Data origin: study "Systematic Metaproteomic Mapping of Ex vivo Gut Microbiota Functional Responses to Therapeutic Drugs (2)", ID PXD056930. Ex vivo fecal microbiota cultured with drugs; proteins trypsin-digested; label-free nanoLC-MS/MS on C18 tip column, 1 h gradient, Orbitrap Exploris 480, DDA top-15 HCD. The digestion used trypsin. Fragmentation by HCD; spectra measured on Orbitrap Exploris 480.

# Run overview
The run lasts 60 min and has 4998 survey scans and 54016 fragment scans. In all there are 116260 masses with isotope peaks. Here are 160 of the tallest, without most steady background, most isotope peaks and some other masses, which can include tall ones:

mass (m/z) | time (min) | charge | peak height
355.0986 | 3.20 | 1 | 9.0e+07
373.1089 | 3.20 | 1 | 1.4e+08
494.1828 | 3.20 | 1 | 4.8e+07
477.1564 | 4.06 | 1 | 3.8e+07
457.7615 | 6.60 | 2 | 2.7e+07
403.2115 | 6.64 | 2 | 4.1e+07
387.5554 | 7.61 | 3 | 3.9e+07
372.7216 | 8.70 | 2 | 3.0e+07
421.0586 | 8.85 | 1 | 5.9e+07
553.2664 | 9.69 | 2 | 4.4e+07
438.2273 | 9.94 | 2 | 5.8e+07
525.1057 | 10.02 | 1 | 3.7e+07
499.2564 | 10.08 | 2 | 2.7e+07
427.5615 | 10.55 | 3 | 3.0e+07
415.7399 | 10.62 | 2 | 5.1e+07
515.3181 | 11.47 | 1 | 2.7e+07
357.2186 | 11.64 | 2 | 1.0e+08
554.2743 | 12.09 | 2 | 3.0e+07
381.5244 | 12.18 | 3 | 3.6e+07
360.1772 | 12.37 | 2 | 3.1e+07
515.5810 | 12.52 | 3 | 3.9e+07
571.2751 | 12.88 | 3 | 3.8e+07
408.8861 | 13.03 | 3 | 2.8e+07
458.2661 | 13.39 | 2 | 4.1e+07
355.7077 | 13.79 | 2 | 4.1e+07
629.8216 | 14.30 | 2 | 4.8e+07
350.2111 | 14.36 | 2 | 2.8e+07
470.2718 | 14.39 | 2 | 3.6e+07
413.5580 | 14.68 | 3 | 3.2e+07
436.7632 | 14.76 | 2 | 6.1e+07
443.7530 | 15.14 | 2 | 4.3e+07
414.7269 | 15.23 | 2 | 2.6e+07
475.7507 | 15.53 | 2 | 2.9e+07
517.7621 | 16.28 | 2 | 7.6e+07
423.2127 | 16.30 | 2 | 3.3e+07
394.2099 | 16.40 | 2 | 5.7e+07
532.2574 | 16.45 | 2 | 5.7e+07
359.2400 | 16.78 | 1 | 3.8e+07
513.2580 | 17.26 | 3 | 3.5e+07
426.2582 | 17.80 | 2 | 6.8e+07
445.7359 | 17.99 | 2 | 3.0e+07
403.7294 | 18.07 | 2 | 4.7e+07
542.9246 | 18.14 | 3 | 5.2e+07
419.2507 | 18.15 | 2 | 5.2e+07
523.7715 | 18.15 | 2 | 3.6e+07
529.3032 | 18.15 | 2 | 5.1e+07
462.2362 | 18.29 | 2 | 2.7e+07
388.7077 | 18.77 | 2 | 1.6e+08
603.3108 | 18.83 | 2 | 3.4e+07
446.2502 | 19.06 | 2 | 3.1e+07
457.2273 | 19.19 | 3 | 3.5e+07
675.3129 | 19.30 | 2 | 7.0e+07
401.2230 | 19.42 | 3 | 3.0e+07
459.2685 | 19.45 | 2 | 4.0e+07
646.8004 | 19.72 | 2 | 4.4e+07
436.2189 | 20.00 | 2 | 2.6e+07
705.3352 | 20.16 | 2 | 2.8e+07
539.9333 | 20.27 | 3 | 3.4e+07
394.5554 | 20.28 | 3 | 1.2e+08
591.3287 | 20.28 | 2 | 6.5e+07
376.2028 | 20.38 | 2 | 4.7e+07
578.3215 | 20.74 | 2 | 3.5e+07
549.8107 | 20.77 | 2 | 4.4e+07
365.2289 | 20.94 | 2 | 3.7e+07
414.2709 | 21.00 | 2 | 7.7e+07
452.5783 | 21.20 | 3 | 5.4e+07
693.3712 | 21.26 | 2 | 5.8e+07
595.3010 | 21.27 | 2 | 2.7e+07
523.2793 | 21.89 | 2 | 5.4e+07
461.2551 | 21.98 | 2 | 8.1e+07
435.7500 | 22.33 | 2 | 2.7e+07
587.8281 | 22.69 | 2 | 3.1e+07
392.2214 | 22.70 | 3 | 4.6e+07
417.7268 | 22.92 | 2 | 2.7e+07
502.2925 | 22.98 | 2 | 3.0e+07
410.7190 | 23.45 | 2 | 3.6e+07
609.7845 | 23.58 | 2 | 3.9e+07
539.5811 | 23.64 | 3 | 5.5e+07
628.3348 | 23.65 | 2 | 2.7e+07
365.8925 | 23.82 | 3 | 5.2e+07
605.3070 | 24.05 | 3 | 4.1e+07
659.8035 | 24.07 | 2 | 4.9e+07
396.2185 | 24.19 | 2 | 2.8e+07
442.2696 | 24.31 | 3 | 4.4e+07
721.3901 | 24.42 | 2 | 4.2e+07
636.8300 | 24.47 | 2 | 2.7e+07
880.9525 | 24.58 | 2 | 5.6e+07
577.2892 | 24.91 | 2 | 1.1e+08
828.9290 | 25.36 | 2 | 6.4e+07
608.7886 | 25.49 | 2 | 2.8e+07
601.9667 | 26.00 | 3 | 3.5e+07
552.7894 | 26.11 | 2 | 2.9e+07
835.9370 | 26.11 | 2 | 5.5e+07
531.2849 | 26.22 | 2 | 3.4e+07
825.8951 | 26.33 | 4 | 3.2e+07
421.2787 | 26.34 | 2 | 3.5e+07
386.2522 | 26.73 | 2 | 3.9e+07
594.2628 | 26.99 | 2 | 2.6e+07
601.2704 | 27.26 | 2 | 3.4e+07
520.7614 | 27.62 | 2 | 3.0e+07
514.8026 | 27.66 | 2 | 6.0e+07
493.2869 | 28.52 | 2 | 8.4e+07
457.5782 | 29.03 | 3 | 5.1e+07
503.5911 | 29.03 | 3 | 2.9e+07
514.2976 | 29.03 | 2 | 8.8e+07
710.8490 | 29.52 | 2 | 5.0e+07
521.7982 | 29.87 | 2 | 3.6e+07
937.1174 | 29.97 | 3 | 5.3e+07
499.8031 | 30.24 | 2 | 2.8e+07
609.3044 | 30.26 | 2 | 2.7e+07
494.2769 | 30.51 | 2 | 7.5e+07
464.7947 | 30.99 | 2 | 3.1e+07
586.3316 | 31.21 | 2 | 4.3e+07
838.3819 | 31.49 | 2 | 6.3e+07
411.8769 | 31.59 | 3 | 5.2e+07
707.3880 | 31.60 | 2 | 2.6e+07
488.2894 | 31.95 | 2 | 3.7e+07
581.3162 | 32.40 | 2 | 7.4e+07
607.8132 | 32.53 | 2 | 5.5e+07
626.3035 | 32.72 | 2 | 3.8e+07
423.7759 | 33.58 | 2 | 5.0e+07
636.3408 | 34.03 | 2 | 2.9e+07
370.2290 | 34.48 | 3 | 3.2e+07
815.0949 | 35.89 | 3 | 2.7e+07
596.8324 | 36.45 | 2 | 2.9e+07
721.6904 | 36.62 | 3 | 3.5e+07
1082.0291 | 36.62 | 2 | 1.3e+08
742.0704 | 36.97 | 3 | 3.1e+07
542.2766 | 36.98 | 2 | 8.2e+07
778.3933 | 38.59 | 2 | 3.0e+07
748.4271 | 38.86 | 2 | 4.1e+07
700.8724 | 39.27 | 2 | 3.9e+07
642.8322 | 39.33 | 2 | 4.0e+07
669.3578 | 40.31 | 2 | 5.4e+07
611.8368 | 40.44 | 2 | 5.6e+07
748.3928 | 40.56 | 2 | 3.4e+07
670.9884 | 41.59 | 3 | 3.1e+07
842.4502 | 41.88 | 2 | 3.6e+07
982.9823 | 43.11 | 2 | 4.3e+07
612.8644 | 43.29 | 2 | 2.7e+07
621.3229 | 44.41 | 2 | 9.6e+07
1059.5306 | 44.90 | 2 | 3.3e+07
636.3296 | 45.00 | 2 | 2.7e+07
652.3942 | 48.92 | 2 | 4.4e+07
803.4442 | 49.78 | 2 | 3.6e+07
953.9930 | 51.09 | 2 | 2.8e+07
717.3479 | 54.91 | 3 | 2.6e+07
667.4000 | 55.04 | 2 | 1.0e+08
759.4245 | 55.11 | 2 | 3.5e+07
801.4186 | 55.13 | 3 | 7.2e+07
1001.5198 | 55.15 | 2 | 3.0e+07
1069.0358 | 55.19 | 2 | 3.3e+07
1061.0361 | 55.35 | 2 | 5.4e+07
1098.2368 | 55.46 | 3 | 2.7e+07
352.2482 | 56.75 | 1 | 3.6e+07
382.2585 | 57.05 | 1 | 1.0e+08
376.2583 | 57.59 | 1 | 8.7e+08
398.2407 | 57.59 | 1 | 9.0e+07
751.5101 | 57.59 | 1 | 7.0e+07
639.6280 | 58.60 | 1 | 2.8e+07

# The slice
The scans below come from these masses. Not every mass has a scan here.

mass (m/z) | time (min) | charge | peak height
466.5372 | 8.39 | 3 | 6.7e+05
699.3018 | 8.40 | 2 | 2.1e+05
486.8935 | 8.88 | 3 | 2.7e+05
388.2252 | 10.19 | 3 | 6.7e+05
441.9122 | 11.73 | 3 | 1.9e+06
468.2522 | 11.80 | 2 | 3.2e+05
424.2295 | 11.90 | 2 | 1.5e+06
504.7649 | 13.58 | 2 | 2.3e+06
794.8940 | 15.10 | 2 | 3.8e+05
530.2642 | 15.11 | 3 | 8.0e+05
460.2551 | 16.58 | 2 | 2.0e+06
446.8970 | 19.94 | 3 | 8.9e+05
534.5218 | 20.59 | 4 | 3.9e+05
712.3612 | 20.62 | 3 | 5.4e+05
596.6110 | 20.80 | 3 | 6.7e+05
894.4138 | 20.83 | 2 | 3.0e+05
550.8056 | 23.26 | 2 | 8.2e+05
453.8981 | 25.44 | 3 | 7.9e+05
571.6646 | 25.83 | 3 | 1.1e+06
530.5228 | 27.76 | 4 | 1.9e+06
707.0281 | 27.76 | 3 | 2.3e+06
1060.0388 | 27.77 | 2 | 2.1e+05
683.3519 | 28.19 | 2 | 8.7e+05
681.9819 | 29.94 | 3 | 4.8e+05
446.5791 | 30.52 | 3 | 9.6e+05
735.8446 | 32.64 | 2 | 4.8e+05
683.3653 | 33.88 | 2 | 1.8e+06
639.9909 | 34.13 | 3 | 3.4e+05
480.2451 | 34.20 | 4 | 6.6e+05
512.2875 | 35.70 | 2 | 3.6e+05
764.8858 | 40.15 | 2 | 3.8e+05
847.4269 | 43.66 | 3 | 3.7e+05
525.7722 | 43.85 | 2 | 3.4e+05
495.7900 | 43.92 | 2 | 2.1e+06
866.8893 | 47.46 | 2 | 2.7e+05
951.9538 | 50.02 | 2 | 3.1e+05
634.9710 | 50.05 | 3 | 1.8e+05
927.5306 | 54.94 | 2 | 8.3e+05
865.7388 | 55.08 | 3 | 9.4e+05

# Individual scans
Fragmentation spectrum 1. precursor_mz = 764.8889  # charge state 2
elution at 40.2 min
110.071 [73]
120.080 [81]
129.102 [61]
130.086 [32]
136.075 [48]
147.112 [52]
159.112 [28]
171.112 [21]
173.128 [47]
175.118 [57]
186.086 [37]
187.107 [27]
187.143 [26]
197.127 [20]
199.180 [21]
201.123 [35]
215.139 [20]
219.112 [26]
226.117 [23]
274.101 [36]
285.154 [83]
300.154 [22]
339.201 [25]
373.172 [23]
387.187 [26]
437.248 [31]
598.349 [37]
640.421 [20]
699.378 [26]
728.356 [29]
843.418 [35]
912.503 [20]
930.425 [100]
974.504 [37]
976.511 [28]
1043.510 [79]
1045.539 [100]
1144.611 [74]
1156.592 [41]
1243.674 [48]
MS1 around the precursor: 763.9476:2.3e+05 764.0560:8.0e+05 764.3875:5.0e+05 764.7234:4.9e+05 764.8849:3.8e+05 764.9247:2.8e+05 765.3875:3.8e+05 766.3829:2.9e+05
What each peak is: 175.118: y1 +R; 930.425: y7; 1043.510: y8 +L; 1156.592: y9 +L; 187.107: b2 +VS; 373.172: b4 +GE; 226.117: b3-H2O; 159.112: a2; 274.101: int SGE; 300.154: int GEL; 387.187: int SGEL; 136.075: Imm-Y
Sequences that fit:
1. VSGELLSDYYNIR | probable, 90%
Probably mixed in: QGVVVAMDNIVVGAR (2+, m/z 764.42): 186.086: b2; 285.154: b3; 974.504: y9; 1045.539: y10; 1144.611: y11; 1243.674: y12

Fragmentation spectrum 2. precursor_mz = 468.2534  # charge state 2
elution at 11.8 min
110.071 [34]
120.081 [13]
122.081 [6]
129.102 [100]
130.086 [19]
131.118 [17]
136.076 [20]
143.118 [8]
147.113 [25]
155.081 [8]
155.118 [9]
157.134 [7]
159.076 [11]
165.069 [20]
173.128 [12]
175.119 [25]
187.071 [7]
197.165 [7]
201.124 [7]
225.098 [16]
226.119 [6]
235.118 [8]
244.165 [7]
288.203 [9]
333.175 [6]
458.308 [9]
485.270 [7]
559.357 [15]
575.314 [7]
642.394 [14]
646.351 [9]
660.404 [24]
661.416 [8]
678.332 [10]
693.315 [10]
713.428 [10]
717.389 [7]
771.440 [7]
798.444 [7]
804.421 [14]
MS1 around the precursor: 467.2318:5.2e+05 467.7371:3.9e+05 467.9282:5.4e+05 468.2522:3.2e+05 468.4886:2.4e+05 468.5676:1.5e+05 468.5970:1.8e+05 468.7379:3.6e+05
What each peak is: 175.119: y1 +R; 288.203: y2 +I; 458.308: y4 +AV; 559.357: y5 +T; 660.404: y6 +T; 642.394: y6-H2O; 771.440: y7-NH3
Sequences that fit:
1. M(+15.99)QTTAVIR | confident, 99%
Probably mixed in: KIADGLSAANKGEK (3+, m/z 467.93): 147.113: y1; 333.175: y3; 485.270: b5; 575.314: y5; 646.351: y6; 717.389: y7; 804.421: y8

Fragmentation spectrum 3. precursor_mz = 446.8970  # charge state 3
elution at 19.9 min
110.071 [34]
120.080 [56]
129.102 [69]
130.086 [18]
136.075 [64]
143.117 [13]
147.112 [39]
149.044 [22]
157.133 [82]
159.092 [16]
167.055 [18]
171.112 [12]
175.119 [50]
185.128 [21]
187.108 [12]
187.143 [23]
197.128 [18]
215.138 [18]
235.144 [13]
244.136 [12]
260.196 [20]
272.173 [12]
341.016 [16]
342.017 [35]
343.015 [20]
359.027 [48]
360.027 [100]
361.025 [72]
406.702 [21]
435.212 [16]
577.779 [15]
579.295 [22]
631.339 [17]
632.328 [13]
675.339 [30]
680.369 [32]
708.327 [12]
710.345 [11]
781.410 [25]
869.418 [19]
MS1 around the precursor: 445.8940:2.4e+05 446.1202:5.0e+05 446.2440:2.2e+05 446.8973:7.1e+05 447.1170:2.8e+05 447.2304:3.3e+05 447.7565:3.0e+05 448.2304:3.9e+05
What each peak is: 175.119: y1 +R; 675.339: y6; 406.702: y7(2+) +H; 869.418: y8 +G; 435.212: y8(2+); 577.779: y11(2+) +GDI; 185.128: b2 +AI; 157.133: a2; 110.071: Imm-H
Sequences that fit:
1. AIGDIGHNDSIAR | probable, 90%

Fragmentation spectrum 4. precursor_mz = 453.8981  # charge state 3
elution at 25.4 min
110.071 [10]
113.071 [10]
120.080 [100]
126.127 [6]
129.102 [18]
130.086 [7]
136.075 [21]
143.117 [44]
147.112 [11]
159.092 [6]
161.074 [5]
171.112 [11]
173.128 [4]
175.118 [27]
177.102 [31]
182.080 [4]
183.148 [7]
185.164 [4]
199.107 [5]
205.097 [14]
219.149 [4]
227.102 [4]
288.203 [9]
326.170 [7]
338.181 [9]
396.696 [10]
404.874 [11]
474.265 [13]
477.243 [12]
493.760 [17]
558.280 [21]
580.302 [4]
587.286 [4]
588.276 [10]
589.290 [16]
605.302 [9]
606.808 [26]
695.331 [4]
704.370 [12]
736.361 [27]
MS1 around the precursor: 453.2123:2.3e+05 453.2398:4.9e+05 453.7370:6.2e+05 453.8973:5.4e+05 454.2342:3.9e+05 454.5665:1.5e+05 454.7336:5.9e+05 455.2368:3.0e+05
What each peak is: 175.118: y1 +R; 288.203: y2 +I; 493.760: y7(2+); 558.280: y8(2+) +E; 606.808: y9(2+) +P; 404.874: y9(3+); 110.071: Imm-H; 120.080: Imm-F
Sequences that fit:
1. FPEFREEHIR | confident, 99%

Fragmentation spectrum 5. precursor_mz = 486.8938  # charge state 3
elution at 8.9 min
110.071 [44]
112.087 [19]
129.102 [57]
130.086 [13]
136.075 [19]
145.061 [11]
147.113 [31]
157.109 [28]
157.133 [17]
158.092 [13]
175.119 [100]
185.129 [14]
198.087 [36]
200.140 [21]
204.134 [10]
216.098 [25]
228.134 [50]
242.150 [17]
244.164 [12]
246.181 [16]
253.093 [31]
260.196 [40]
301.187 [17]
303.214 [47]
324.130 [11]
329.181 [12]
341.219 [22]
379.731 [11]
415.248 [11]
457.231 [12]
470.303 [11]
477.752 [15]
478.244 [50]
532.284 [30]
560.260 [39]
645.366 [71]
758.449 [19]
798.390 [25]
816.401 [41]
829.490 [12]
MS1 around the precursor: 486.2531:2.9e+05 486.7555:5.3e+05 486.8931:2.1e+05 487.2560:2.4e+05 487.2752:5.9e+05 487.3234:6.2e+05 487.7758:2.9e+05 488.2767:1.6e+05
What each peak is: 175.119: y1 +R; 560.260: y4 +PC(+57.02)Q; 253.093: b2 +N(+0.98)H; 324.130: b3 +A; 157.109: y1-H2O; 158.092: y1-NH3; 110.071: Imm-H; 112.087: Imm-R-NH3
Sequences that fit:
1. N(+0.98)HALNPNHPC(+57.02)QR | possible, 50%

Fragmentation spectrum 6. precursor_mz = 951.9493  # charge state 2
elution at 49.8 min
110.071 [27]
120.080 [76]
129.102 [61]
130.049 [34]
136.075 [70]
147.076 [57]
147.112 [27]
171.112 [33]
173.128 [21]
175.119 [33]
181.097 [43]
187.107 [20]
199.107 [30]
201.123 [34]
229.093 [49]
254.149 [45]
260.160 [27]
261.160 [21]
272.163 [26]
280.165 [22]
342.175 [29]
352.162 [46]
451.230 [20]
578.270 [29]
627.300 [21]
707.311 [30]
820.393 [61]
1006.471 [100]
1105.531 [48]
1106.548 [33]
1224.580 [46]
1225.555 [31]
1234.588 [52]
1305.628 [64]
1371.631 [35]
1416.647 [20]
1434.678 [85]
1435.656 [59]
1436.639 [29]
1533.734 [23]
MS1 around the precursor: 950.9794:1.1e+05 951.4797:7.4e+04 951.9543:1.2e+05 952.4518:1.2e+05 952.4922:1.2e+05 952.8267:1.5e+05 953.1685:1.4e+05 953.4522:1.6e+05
What each peak is: 175.119: y1 +R; 578.270: y6; 707.311: y7 +E; 820.393: y8 +L; 1006.471: y9 +W; 1105.531: y10 +V; 1234.588: y11 +E; 1305.628: y12 +A; 1434.678: y13 +E; 1533.734: y14 +V; 1416.647: y13-H2O; 352.162: b4-H2O; 451.230: b5-H2O; 627.300: int PTVEAE
Sequences that fit:
1. GNPTVEAEVWLESGAMGR | confident, 99%

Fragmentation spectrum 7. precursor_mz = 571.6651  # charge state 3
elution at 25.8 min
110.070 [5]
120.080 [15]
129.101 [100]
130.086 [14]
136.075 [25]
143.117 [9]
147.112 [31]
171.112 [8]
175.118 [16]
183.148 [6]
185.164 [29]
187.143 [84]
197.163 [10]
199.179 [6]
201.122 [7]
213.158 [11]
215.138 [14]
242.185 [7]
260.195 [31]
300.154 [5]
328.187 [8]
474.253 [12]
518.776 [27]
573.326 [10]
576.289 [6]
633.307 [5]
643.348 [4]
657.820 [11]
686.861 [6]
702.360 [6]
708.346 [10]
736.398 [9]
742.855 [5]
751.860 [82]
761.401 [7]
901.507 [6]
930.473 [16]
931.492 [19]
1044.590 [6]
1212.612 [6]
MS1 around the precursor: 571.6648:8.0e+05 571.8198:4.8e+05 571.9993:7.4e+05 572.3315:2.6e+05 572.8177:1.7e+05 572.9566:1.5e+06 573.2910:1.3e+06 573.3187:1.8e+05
What each peak is: 147.112: y1 +K; 260.195: y2 +I; 633.307: y5 +EED; 761.401: y6 +K; 931.492: y8 +GI; 1044.590: y9 +L; 686.861: y12(2+) +AEQ; 736.398: y13(2+) +V; 242.185: b2 +KI; 129.101: y1-H2O; 130.086: y1-NH3
Sequences that fit:
1. KIVAEQLGIKEEDIK | confident, 99%
Probably mixed in: LVDIVEPTEK (2+, m/z 571.82): 213.158: b2; 328.187: b3; 474.253: y4; 702.360: y6; 930.473: y8

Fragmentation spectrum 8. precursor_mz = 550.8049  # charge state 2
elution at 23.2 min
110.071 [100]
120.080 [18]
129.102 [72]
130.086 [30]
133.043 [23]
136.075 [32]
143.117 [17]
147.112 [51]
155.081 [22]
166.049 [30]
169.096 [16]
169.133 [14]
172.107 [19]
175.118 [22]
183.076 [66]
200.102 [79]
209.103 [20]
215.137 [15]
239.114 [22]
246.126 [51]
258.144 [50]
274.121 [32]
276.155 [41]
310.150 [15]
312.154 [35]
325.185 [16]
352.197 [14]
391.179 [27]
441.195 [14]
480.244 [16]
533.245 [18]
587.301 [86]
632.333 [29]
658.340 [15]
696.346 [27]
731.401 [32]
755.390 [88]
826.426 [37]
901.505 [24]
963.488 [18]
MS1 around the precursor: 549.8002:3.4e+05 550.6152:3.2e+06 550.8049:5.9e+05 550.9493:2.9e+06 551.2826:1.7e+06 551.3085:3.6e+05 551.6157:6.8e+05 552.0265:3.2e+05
What each peak is: 175.118: y1 +R; 632.333: y6; 731.401: y7 +V; 901.505: y9 +GI; 200.102: b2 +QA; 183.076: b2-NH3; 239.114: b3-H2O; 352.197: b4-H2O; 172.107: a2; 258.144: int SIG
Sequences that fit:
1. QAGIVAESIGR | probable, 90%

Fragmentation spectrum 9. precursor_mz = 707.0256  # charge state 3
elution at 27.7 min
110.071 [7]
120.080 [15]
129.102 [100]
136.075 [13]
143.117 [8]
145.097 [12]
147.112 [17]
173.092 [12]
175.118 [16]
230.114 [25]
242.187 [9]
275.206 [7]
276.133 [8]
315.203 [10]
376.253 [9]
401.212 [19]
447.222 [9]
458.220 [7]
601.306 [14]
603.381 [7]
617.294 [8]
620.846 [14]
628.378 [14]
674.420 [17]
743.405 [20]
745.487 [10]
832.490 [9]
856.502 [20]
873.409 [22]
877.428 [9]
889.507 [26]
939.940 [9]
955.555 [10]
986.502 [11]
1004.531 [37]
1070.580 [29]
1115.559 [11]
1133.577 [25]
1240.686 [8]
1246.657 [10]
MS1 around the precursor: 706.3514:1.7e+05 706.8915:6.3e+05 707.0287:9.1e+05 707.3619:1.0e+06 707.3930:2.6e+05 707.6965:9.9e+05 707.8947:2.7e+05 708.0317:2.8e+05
What each peak is: 147.112: y1 +K; 275.206: y2 +K; 376.253: y3 +T; 603.381: y5 +NL; 674.420: y6 +A; 832.490: y8 +SA; 889.507: y9 +G; 1004.531: y10 +D; 1133.577: y11 +E; 1246.657: y12 +L; 242.187: b2 +LK; 617.294: b5 +DME; 873.409: b7 +QQ; 986.502: b8 +L; 129.102: y1-H2O; 230.114: int SAA
Sequences that fit:
1. LKDMEQQLEDGSAANLTKK | confident, 99%

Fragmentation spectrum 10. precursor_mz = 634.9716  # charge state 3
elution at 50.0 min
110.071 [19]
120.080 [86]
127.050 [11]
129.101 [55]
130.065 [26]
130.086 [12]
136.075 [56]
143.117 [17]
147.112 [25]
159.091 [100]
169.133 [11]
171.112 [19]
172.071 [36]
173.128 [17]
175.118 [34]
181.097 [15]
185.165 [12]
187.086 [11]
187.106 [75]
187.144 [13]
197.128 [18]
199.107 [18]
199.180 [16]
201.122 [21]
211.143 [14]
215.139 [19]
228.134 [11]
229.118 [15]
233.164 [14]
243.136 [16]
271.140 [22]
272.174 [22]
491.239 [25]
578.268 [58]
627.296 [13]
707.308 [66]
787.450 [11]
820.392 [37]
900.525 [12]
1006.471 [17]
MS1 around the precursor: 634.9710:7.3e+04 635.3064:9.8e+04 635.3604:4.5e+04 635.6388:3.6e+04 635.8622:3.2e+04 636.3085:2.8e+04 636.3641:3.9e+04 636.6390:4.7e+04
Same neutral mass as scan 6, at another charge and at about the same time. Shared peaks include that scan's y1, y6, y7, y8 and y9.
What each peak is: 175.118: y1 +R; 491.239: y5; 578.268: y6 +S; 707.308: y7 +E; 820.392: y8 +L; 1006.471: y9 +W; 172.071: b2 +GN; 627.296: int PTVEAE; 159.091: Imm-W
Sequences that fit:
1. GNPTVEAEVWLESGAMGR | probable, 90%

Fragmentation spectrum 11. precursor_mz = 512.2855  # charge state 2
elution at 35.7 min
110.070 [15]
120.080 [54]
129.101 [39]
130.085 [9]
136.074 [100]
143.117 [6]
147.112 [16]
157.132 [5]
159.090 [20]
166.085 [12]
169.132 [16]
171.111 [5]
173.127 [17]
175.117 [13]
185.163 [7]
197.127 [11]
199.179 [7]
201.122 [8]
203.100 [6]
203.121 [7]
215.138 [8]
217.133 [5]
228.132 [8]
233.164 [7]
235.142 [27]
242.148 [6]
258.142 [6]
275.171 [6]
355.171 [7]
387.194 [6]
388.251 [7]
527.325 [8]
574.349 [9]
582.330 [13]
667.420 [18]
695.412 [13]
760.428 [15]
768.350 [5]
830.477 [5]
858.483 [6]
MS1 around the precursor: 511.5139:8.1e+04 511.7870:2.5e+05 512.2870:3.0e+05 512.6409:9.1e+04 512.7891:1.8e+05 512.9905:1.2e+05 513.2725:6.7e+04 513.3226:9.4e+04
What each peak is: 147.112: y1 +K; 275.171: y2 +Q; 388.251: y3 +L; 574.349: y5 +SV; 760.428: y6 +W; 129.101: y1-H2O; 130.085: y1-NH3; 258.142: y2-NH3; 235.142: a2; 136.074: Imm-Y; 159.090: Imm-W
Sequences that fit:
1. VYWSVLQK isolated at M+1 | likely, 80%

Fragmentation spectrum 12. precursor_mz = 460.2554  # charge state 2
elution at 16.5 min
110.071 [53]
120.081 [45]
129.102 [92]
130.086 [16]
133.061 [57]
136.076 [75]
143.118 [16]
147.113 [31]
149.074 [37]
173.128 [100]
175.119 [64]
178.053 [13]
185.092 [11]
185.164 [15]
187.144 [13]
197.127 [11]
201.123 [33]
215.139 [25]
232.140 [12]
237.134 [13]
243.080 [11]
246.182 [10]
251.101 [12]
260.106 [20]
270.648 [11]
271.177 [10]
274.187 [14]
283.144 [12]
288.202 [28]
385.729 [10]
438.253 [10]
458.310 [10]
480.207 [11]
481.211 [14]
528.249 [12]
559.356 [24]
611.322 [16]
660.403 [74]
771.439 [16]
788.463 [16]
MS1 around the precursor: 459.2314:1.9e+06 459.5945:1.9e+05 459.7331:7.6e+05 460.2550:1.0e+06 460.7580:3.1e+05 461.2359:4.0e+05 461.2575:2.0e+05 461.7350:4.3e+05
Compared with scan 2, the neutral mass is about 16.00 Da lighter. Shared peaks include that scan's y1, y2, y4, y5 and y6.
What each peak is: 175.119: y1 +R; 288.202: y2 +I; 458.310: y4 +AV; 559.356: y5 +T; 660.403: y6 +T; 788.463: y7 +Q; 260.106: b2 +MQ; 271.177: y2-NH3; 771.439: y7-NH3; 385.729: y7-H2O(2+); 243.080: b2-NH3
Sequences that fit:
1. MQTTAVIR | confident, 99%

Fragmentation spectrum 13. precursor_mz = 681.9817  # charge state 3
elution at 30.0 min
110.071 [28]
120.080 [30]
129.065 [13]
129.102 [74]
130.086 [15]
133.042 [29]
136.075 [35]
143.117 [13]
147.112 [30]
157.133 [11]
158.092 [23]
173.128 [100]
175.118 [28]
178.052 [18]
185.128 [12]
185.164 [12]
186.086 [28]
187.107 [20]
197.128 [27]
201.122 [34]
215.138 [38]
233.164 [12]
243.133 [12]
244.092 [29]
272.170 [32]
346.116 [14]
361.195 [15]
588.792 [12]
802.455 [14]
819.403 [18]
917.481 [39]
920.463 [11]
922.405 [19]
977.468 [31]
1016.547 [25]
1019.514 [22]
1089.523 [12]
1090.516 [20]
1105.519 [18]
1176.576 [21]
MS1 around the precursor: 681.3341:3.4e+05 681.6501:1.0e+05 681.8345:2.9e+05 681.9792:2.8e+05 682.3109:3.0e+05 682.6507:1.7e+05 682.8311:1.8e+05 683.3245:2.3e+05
What each peak is: 175.118: y1 +R; 977.468: y9; 1105.519: y10 +Q; 922.405: y16(2+); 201.122: b2 +TV; 158.092: y1-NH3; 173.128: a2; 110.071: Imm-H
Sequences that fit:
1. TVDVEEEHQGSVMEELGR | likely, 80%

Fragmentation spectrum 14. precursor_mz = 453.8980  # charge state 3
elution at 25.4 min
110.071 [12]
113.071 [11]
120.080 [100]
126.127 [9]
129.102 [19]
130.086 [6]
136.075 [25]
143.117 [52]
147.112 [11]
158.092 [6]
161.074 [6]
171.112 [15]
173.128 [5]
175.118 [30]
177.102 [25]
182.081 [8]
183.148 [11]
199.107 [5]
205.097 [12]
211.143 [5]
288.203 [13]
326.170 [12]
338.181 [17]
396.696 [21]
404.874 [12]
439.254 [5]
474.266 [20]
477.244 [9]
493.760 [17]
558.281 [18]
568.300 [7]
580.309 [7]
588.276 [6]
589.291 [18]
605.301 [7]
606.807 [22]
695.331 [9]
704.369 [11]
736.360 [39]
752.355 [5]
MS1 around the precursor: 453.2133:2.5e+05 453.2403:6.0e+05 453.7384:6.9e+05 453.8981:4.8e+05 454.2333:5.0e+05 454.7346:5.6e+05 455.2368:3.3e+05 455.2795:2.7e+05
The same precursor as scan 4 and at about the same time. Shared peaks include scan 4's y1, y2, y7(2+), y8(2+), y9(2+) and y9(3+).
What each peak is: 175.118: y1 +R; 288.203: y2 +I; 493.760: y7(2+); 558.281: y8(2+) +E; 606.807: y9(2+) +P; 404.874: y9(3+); 158.092: y1-NH3; 110.071: Imm-H; 120.080: Imm-F
Sequences that fit:
1. FPEFREEHIR | confident, 99%

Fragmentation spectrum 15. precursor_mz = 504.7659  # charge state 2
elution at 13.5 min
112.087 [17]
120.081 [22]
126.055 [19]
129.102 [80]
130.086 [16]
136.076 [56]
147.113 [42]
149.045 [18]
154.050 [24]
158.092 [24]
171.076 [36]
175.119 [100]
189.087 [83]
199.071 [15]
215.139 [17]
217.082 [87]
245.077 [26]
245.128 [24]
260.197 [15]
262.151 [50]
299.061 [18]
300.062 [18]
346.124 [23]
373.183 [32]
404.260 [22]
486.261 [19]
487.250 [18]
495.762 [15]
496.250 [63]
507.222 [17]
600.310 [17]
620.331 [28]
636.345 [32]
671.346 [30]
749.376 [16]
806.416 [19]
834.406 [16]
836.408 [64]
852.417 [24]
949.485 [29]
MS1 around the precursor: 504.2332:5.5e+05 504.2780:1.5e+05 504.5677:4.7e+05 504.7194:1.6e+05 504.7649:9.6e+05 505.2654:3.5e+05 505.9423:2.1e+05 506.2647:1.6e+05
What each peak is: 175.119: y1 +R; 636.345: y5; 852.417: y7 +TD; 373.183: b3 +RTD; 486.261: b4 +L; 600.310: b5 +N; 671.346: b6 +A; 834.406: b7 +Y; 158.092: y1-NH3; 806.416: a7; 495.762: parent-H2O(2+); 496.250: parent-NH3(2+); 112.087: Imm-R-NH3; 136.076: Imm-Y
Sequences that fit:
1. RTDLNAYR | confident, 99%

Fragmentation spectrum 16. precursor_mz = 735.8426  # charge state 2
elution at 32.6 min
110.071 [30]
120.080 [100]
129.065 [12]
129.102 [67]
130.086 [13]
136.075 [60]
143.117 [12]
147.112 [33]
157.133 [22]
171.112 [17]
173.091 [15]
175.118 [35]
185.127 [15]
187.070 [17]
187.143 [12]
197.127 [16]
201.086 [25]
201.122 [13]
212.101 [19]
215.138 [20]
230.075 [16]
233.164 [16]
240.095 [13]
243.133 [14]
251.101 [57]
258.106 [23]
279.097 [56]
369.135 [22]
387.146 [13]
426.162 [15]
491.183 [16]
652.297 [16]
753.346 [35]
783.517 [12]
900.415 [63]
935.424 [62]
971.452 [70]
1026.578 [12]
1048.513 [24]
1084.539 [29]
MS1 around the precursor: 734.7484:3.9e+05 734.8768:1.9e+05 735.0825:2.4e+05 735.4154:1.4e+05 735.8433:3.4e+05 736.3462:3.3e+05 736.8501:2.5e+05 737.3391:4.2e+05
What each peak is: 175.118: y1 +R; 652.297: y5; 753.346: y6 +T; 900.415: y7 +F; 971.452: y8 +A; 1084.539: y9 +L; 187.070: b2 +EG; 258.106: b3 +A; 387.146: b4 +E; 240.095: b3-H2O; 369.135: b4-H2O; 129.065: int GA; 157.133: int LA-CO; 173.091: int AE-CO; 185.127: int LA; 201.086: int AE; 215.138: int EL-CO; 243.133: int EL; 120.080: Imm-F; 136.075: Imm-Y
Sequences that fit:
1. EGAELAFTYANER | confident, 99%

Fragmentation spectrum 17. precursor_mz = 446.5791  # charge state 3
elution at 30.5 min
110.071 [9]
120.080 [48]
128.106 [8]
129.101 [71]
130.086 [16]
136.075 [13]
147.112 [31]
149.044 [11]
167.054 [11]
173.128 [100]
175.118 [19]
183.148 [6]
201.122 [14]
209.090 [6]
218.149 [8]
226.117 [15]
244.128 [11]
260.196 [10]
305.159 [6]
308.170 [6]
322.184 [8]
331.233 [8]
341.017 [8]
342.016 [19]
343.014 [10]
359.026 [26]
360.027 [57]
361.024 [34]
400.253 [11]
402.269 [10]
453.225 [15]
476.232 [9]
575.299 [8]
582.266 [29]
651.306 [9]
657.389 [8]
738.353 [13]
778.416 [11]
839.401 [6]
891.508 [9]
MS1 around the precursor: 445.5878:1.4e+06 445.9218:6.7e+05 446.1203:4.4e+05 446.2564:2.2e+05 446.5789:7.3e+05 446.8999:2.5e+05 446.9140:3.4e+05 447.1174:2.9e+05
What each peak is: 175.118: y1 +R; 322.184: y2 +F; 453.225: y3 +M; 582.266: y4 +E; 738.353: y6 +GV; 839.401: y7 +T; 400.253: b4; 657.389: b7 +VTG; 305.159: y2-NH3; 120.080: Imm-F
Sequences that fit:
1. KATVVTGVEMFR | confident, 99%

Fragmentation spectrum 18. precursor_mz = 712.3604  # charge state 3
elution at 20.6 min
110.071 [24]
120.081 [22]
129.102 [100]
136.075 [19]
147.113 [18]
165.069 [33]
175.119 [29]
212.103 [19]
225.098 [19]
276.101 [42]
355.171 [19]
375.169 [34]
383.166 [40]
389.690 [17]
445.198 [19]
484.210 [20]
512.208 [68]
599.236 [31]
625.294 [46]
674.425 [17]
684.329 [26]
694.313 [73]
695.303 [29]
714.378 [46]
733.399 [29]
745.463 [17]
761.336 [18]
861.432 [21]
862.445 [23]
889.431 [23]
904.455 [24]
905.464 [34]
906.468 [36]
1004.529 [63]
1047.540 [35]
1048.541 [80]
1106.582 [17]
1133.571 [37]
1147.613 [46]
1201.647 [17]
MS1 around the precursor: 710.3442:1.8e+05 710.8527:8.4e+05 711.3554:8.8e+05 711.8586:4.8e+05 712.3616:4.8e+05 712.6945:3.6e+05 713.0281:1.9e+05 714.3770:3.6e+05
Relative to scan 9, this peptide measures about 16.00 Da heavier. Recurring here: that scan's y1, y6, y10 and y11.
What each peak is: 147.113: y1 +K; 674.425: y6; 745.463: y7 +A; 1004.529: y10 +DGS; 1133.571: y11 +E; 761.336: b6; 129.102: y1-H2O
Sequences that fit:
1. LKDM(+15.99)EQQLEDGSAANLTKK | probable, 90%

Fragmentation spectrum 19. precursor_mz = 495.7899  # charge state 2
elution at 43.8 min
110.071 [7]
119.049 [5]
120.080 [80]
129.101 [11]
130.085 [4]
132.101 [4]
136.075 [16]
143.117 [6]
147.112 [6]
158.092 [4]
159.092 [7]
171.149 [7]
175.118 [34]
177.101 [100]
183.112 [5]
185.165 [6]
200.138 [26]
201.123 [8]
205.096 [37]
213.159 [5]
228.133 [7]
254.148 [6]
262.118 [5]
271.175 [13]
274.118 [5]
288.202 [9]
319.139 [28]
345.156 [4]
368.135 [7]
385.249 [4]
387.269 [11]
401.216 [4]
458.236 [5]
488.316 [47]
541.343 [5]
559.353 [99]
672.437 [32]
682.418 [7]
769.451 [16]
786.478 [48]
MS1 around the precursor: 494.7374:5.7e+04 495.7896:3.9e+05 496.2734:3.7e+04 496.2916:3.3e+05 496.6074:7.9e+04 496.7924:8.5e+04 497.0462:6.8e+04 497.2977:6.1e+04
What each peak is: 175.118: y1 +R; 288.202: y2 +L; 387.269: y3 +V; 488.316: y4 +T; 559.353: y5 +A; 672.437: y6 +L; 786.478: y7 +N; 205.096: b2 +GF; 319.139: b3 +N; 158.092: y1-NH3; 271.175: y2-NH3; 541.343: y5-H2O; 769.451: y7-NH3; 177.101: a2; 183.112: int TV-H2O; 185.165: int VL-CO; 200.138: int NL-CO; 201.123: int TV; 213.159: int VL; 228.133: int NL; 262.118: int FN; 120.080: Imm-F
Sequences that fit:
1. GFNLATVLR | confident, 99%

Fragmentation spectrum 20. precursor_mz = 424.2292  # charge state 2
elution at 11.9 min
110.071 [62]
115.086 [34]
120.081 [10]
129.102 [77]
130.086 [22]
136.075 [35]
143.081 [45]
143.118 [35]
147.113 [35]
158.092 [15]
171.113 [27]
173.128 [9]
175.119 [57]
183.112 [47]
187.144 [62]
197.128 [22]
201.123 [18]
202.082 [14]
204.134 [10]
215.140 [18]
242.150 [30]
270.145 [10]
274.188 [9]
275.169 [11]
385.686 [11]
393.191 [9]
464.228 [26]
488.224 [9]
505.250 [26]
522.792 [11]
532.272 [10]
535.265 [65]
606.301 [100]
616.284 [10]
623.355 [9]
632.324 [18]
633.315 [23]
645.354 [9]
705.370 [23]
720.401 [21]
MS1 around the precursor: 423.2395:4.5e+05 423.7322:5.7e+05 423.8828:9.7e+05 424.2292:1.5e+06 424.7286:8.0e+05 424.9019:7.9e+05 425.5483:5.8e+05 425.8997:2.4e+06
What each peak is: 175.119: y1 +R; 393.191: y3 +SM; 464.228: y4 +A; 535.265: y5 +A; 606.301: y6 +A; 705.370: y7 +V; 143.081: b2 +AA; 242.150: b3 +V; 158.092: y1-NH3; 115.086: a2
Sequences that fit:
1. AAVAAASMR | probable, 90%

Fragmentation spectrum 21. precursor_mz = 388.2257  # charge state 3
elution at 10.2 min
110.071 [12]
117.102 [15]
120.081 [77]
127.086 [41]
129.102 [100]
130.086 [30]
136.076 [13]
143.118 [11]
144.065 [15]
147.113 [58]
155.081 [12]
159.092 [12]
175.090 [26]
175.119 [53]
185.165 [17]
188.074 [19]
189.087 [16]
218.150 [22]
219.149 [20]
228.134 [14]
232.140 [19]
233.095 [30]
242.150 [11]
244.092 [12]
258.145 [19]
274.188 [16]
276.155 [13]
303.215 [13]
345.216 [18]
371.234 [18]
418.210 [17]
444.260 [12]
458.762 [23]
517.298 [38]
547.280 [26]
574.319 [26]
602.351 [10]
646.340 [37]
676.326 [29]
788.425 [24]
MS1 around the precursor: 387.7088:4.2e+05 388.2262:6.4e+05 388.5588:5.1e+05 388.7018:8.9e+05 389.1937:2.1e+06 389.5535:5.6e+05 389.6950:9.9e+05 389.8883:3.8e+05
What each peak is: 175.119: y1 +R; 303.215: y2 +K; 602.351: y5 +GLE; 788.425: y7 +GE; 458.762: y8(2+) +K; 219.149: a2; 244.092: int GEG; 120.081: Imm-F
Sequences that fit:
1. FVKGEGLEKR | confident, 99%

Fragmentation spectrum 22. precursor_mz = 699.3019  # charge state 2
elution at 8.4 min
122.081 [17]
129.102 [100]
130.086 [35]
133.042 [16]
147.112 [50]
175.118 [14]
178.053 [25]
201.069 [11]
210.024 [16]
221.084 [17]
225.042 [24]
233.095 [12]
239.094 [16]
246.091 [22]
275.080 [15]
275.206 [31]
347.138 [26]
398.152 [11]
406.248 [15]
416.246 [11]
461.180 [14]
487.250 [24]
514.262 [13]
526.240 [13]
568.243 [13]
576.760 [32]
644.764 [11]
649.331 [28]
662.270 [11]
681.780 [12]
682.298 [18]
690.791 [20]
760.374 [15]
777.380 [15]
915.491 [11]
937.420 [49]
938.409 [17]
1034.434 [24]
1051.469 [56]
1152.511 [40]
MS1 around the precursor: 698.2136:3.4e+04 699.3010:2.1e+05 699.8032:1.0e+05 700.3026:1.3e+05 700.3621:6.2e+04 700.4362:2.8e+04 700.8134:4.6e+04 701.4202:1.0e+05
What each peak is: 147.112: y1 +K; 275.206: y2 +K; 406.248: y3 +M; 649.331: y5 +NE; 937.420: y7 +C(+57.02)Q; 1051.469: y8 +N; 526.240: y8(2+); 1152.511: y9 +T; 576.760: y9(2+); 246.091: b3 +GGM; 347.138: b4 +T; 461.180: b5 +N; 129.102: y1-H2O; 130.086: y1-NH3; 1034.434: y8-NH3; 568.243: y9-NH3(2+); 662.270: y11-NH3(2+); 690.791: parent-NH3(2+); 233.095: int MT; 275.080: int NC(+57.02); 133.042: Imm-C(cam)
Sequences that fit:
1. GGMTNC(+57.02)QNEMKK | confident, 99%

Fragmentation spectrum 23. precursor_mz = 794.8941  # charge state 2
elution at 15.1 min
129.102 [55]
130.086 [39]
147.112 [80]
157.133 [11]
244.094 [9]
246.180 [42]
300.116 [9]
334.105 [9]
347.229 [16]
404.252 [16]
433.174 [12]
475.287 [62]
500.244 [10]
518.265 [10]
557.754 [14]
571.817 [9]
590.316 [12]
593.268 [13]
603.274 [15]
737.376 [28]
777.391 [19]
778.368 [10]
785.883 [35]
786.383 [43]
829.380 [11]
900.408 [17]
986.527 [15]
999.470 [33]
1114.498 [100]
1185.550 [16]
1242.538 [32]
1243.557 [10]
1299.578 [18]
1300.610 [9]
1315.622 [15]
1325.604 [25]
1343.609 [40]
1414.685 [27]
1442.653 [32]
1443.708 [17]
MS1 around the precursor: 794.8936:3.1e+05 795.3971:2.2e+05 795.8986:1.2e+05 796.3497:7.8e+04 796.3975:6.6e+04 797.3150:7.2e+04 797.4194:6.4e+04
What each peak is: 147.112: y1 +K; 246.180: y2 +V; 347.229: y3 +T; 404.252: y4 +G; 475.287: y5 +A; 590.316: y6 +D; 986.527: y10; 571.817: y11(2+) +R; 737.376: y14(2+) +TTE; 603.274: b5; 829.380: b7 +PE; 900.408: b8 +A; 999.470: b9 +V; 500.244: b9(2+); 1114.498: b10 +D; 557.754: b10(2+); 1185.550: b11 +A; 593.268: b11(2+); 1242.538: b12 +G; 1343.609: b13 +T; 1442.653: b14 +V; 129.102: y1-H2O; 130.086: y1-NH3; 300.116: b3-H2O; 1325.604: b13-H2O; 1315.622: a13; 1414.685: a14; 785.883: parent-H2O(2+); 786.383: parent-NH3(2+); 244.094: int DAG
Sequences that fit:
1. DTTERPEAVDAGTVK | confident, 99%

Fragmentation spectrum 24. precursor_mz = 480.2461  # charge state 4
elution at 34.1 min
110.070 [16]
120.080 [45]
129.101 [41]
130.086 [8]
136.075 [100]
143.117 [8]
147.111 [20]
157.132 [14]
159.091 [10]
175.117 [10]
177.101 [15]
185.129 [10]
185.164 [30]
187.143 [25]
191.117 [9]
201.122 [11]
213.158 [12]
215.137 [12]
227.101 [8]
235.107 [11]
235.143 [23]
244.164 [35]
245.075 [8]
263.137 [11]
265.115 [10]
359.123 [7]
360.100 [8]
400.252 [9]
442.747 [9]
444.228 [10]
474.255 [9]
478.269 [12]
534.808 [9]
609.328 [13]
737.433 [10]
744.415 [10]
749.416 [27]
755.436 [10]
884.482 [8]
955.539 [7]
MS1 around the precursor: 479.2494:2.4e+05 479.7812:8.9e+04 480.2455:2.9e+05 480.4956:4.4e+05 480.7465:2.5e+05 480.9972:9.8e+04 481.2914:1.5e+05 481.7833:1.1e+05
What each peak is: 147.111: y1 +K; 244.164: y2 +P; 191.117: y3(2+) +H; 609.328: y5 +DI; 737.433: y6 +K; 884.482: y7 +F; 442.747: y7(2+); 955.539: y8 +A; 478.269: y8(2+); 534.808: y9(2+) +L; 263.137: b2 +VY; 129.101: y1-H2O; 130.086: y1-NH3; 235.143: a2; 157.132: int LA-CO; 185.129: int LA; 185.164: int VL-CO; 213.158: int VL; 245.075: int ED; 360.100: int EDD; 110.070: Imm-H; 120.080: Imm-F; 136.075: Imm-Y
Sequences that fit:
1. VYEDDEVLAFKDIHPK | confident, 99%

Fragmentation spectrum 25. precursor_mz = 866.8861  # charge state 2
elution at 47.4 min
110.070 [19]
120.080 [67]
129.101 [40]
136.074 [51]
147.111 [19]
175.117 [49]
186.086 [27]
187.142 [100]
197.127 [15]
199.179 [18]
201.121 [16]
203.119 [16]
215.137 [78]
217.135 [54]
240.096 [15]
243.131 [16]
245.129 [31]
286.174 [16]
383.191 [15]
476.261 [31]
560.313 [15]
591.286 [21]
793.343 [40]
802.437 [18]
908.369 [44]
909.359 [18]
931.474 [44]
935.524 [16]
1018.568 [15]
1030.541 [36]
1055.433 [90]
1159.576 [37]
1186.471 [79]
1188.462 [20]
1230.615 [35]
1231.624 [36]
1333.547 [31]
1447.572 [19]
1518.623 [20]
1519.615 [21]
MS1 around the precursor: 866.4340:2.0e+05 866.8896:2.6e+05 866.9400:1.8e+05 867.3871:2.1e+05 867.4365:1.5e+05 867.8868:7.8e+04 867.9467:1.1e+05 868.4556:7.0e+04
What each peak is: 175.117: y1 +R; 476.261: y4 +AMV; 591.286: y5 +D; 793.343: y7 +SD; 908.369: y8 +D; 1055.433: y9 +F; 1186.471: y10 +M; 1333.547: y11 +F; 1447.572: y12 +N; 1518.623: y13 +A; 215.137: b2 +TL; 286.174: b3 +A; 197.127: b2-H2O; 383.191: b4-NH3; 187.142: a2; 186.086: int AN; 120.080: Imm-F; 1519.615: y13 M+1
Sequences that fit:
1. TLANFMFDSDDAMVR | confident, 99%

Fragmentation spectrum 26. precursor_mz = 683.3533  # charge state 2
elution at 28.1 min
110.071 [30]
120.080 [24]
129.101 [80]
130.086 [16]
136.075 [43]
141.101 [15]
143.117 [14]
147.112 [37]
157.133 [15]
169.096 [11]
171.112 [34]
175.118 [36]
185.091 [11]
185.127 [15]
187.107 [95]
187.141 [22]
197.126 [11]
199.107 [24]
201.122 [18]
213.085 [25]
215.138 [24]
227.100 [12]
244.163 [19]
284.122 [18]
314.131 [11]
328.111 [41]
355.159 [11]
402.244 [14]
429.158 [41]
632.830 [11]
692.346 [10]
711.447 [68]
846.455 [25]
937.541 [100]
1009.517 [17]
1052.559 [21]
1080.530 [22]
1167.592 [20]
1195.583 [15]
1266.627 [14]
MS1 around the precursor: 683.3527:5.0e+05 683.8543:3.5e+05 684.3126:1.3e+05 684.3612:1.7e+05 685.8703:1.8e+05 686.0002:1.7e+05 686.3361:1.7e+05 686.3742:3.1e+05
What each peak is: 175.118: y1 +R; 402.244: y4 +AVG; 711.447: y7 +PLV; 937.541: y9 +PE; 1052.559: y10 +D; 1167.592: y11 +D; 632.830: y12(2+) +P; 199.107: b2 +TP; 314.131: b3 +D; 429.158: b4 +D; 171.112: a2; 328.111: int PDD
Sequences that fit:
1. TPDDPEPLVAVGR | confident, 99%

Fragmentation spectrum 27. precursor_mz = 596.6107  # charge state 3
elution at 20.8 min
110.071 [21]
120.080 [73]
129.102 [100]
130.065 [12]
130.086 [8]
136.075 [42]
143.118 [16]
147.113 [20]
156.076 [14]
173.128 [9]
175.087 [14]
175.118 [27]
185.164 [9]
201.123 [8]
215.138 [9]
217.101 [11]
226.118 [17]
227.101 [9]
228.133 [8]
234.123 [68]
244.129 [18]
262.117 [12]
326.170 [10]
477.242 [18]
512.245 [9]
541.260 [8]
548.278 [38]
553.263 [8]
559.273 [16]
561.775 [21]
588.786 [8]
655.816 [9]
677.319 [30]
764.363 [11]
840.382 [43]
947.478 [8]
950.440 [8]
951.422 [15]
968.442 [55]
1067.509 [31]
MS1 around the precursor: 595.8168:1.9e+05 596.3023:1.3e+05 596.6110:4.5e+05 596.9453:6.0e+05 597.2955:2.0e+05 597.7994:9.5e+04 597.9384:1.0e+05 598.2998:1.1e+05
What each peak is: 175.118: y1 +R; 477.242: y4 +SNT; 548.278: y5 +A; 677.319: y6 +E; 840.382: y7 +Y; 968.442: y8 +Q; 1067.509: y9 +V; 655.816: y11(2+) +DK; 262.117: b2 +NF; 951.422: y8-NH3; 234.123: a2; 228.133: int VQ; 244.129: int DK; 120.080: Imm-F; 136.075: Imm-Y
Sequences that fit:
1. NFTDDKVQYEASNTR | confident, 99%

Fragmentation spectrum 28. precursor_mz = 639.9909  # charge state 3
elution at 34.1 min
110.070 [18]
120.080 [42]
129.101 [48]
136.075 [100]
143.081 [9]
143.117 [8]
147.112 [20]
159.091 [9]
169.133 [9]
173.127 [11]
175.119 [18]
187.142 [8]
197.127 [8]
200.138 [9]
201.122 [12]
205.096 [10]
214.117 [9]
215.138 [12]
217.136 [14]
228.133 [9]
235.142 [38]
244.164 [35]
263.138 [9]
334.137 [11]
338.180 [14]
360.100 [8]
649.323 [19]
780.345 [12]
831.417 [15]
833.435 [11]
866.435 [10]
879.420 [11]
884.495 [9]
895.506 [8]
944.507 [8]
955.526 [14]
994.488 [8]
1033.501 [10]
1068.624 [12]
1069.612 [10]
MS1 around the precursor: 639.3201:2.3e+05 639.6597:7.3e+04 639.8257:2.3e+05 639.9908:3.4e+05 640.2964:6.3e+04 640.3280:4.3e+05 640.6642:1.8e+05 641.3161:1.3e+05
Same neutral mass as scan 24, in a different charge state and at about the same time. Shared peaks include scan 24's b2, y1, y2, y7 and y8.
What each peak is: 147.112: y1 +K; 244.164: y2 +P; 884.495: y7; 955.526: y8 +A; 1068.624: y9 +L; 263.138: b2 +VY; 129.101: y1-H2O; 235.142: a2; 360.100: int EDD; 110.070: Imm-H; 120.080: Imm-F; 136.075: Imm-Y
Sequences that fit:
1. VYEDDEVLAFKDIHPK | probable, 90%

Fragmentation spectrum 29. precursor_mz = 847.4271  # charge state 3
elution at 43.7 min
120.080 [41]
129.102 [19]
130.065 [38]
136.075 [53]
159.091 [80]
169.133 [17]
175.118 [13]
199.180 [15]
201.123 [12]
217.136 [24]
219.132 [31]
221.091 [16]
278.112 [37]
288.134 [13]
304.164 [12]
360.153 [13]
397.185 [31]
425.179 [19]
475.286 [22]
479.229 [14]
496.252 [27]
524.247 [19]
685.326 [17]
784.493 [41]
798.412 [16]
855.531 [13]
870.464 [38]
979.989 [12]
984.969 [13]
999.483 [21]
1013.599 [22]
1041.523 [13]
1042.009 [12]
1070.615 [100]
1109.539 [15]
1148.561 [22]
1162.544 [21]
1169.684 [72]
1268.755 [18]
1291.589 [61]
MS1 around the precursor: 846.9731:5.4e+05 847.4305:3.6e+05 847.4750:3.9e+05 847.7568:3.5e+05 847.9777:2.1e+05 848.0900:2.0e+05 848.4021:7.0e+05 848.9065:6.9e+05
What each peak is: 870.464: y8; 984.969: y18(2+); 1041.523: y19(2+) +L; 1148.561: y21(2+) +DV; 360.153: b3 +IMD; 217.136: a2
Sequences that fit:
1. IMDVLGRPIDDC(+57.02)GDIGAEEVRPI | possible, 60%

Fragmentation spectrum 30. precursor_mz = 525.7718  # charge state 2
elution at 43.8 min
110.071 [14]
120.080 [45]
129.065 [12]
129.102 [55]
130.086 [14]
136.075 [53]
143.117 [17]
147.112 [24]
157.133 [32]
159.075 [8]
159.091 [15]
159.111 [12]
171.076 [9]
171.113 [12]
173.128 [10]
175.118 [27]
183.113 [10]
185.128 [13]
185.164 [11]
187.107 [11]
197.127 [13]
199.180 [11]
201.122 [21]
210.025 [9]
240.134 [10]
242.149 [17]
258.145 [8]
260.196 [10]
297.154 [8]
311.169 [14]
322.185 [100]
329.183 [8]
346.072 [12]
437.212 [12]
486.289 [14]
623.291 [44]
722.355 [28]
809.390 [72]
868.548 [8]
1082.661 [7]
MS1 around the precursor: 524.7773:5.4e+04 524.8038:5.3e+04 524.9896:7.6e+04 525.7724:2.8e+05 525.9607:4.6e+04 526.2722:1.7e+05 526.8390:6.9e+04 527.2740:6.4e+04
What each peak is: 175.118: y1 +R; 322.185: y2 +F; 437.212: y3 +D; 623.291: y4 +W; 722.355: y5 +V; 809.390: y6 +S; 129.065: b2 +AG; 242.149: b3 +L; 329.183: b4 +S; 311.169: b4-H2O; 143.117: int GL-CO; 159.111: int SV-CO; 171.113: int GL; 173.128: int LS-CO; 183.113: int LS-H2O; 187.107: int SV; 201.122: int LS; 240.134: int GLS-H2O; 258.145: int GLS; 120.080: Imm-F; 159.091: Imm-W
Sequences that fit:
1. AGLSVWDFR | confident, 99%

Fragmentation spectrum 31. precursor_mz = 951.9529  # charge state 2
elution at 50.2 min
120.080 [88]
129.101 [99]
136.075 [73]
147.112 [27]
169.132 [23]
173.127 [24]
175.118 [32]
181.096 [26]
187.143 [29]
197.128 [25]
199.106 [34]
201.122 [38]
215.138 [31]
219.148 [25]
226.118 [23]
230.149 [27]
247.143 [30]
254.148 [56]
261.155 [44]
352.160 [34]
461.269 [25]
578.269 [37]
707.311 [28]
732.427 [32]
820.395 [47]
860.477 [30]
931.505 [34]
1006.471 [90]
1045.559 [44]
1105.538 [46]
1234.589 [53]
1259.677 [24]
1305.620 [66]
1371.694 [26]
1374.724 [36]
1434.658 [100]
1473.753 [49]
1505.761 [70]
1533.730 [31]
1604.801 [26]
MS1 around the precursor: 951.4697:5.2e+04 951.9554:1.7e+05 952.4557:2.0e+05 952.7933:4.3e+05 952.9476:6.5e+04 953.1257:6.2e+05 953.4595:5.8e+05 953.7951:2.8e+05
The same neutral mass as scan 10, at another charge and at about the same time. Recurring here: that scan's y1, y6, y7, y8 and y9.
What each peak is: 175.118: y1 +R; 578.269: y6; 707.311: y7 +E; 820.395: y8 +L; 1006.471: y9 +W; 1105.538: y10 +V; 1234.589: y11 +E; 1305.620: y12 +A; 1434.658: y13 +E; 1533.730: y14 +V; 352.160: b4-H2O
Sequences that fit:
1. GNPTVEAEVWLESGAMGR | confident, 99%

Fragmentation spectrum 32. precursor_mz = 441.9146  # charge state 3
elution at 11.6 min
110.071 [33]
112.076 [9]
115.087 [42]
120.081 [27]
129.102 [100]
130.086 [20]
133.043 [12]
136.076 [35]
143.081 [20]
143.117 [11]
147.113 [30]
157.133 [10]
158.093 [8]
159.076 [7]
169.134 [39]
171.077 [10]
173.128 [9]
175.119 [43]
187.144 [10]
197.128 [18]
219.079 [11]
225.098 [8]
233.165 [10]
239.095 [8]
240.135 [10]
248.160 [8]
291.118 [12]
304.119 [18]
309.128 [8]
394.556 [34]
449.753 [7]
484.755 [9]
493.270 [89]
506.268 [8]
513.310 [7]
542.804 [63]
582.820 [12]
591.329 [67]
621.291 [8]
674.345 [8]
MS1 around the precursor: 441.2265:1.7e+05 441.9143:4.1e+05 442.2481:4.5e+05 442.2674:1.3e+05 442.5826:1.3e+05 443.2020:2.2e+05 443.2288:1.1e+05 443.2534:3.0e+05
What each peak is: 175.119: y1 +R; 506.268: y4 +PAY; 449.753: y7(2+) +HVR; 493.270: y8(2+) +S; 542.804: y9(2+) +V; 591.329: y10(2+) +P; 394.556: y10(3+); 143.081: b2 +AA; 240.135: b3 +P; 158.093: y1-NH3; 484.755: y8-NH3(2+); 582.820: y10-NH3(2+); 115.087: a2; 169.134: int PV-CO; 197.128: int PV; 225.098: int SH; 110.071: Imm-H; 136.076: Imm-Y
Sequences that fit:
1. AAPVSHVRPAYR | confident, 99%

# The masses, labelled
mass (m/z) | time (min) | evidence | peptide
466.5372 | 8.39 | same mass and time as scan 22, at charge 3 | GGMTNC(+57.02)QNEMKK
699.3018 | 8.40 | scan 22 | GGMTNC(+57.02)QNEMKK
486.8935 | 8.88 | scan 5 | N(+0.98)HALNPNHPC(+57.02)QR (only a guess)
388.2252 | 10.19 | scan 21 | FVKGEGLEKR
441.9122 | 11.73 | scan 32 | AAPVSHVRPAYR
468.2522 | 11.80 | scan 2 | M(+15.99)QTTAVIR
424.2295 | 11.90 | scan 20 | AAVAAASMR
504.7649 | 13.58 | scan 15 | RTDLNAYR
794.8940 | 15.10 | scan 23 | DTTERPEAVDAGTVK
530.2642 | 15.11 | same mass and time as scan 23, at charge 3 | DTTERPEAVDAGTVK
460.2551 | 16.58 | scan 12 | MQTTAVIR
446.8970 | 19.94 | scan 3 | AIGDIGHNDSIAR
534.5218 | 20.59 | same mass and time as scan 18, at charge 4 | LKDM(+15.99)EQQLEDGSAANLTKK
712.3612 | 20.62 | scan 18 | LKDM(+15.99)EQQLEDGSAANLTKK
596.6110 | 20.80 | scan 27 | NFTDDKVQYEASNTR
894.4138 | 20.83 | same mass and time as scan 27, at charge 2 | NFTDDKVQYEASNTR
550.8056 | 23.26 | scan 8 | QAGIVAESIGR
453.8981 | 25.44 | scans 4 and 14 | FPEFREEHIR
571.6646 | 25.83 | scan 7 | KIVAEQLGIKEEDIK
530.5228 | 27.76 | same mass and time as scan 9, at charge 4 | LKDMEQQLEDGSAANLTKK
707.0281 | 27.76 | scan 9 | LKDMEQQLEDGSAANLTKK
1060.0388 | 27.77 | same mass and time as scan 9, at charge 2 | LKDMEQQLEDGSAANLTKK
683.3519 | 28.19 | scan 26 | TPDDPEPLVAVGR
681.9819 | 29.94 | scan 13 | TVDVEEEHQGSVMEELGR (uncertain)
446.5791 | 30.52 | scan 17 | KATVVTGVEMFR
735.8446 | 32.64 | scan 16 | EGAELAFTYANER
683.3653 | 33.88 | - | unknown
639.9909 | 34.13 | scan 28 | VYEDDEVLAFKDIHPK
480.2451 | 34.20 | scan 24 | VYEDDEVLAFKDIHPK
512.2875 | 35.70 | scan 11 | VYWSVLQK isolated at M+1 (uncertain)
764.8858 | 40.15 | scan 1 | VSGELLSDYYNIR
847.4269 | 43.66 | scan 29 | IMDVLGRPIDDC(+57.02)GDIGAEEVRPI (uncertain)
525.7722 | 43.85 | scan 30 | AGLSVWDFR
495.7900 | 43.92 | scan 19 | GFNLATVLR
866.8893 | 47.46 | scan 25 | TLANFMFDSDDAMVR
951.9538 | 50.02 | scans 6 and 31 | GNPTVEAEVWLESGAMGR
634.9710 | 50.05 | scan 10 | GNPTVEAEVWLESGAMGR
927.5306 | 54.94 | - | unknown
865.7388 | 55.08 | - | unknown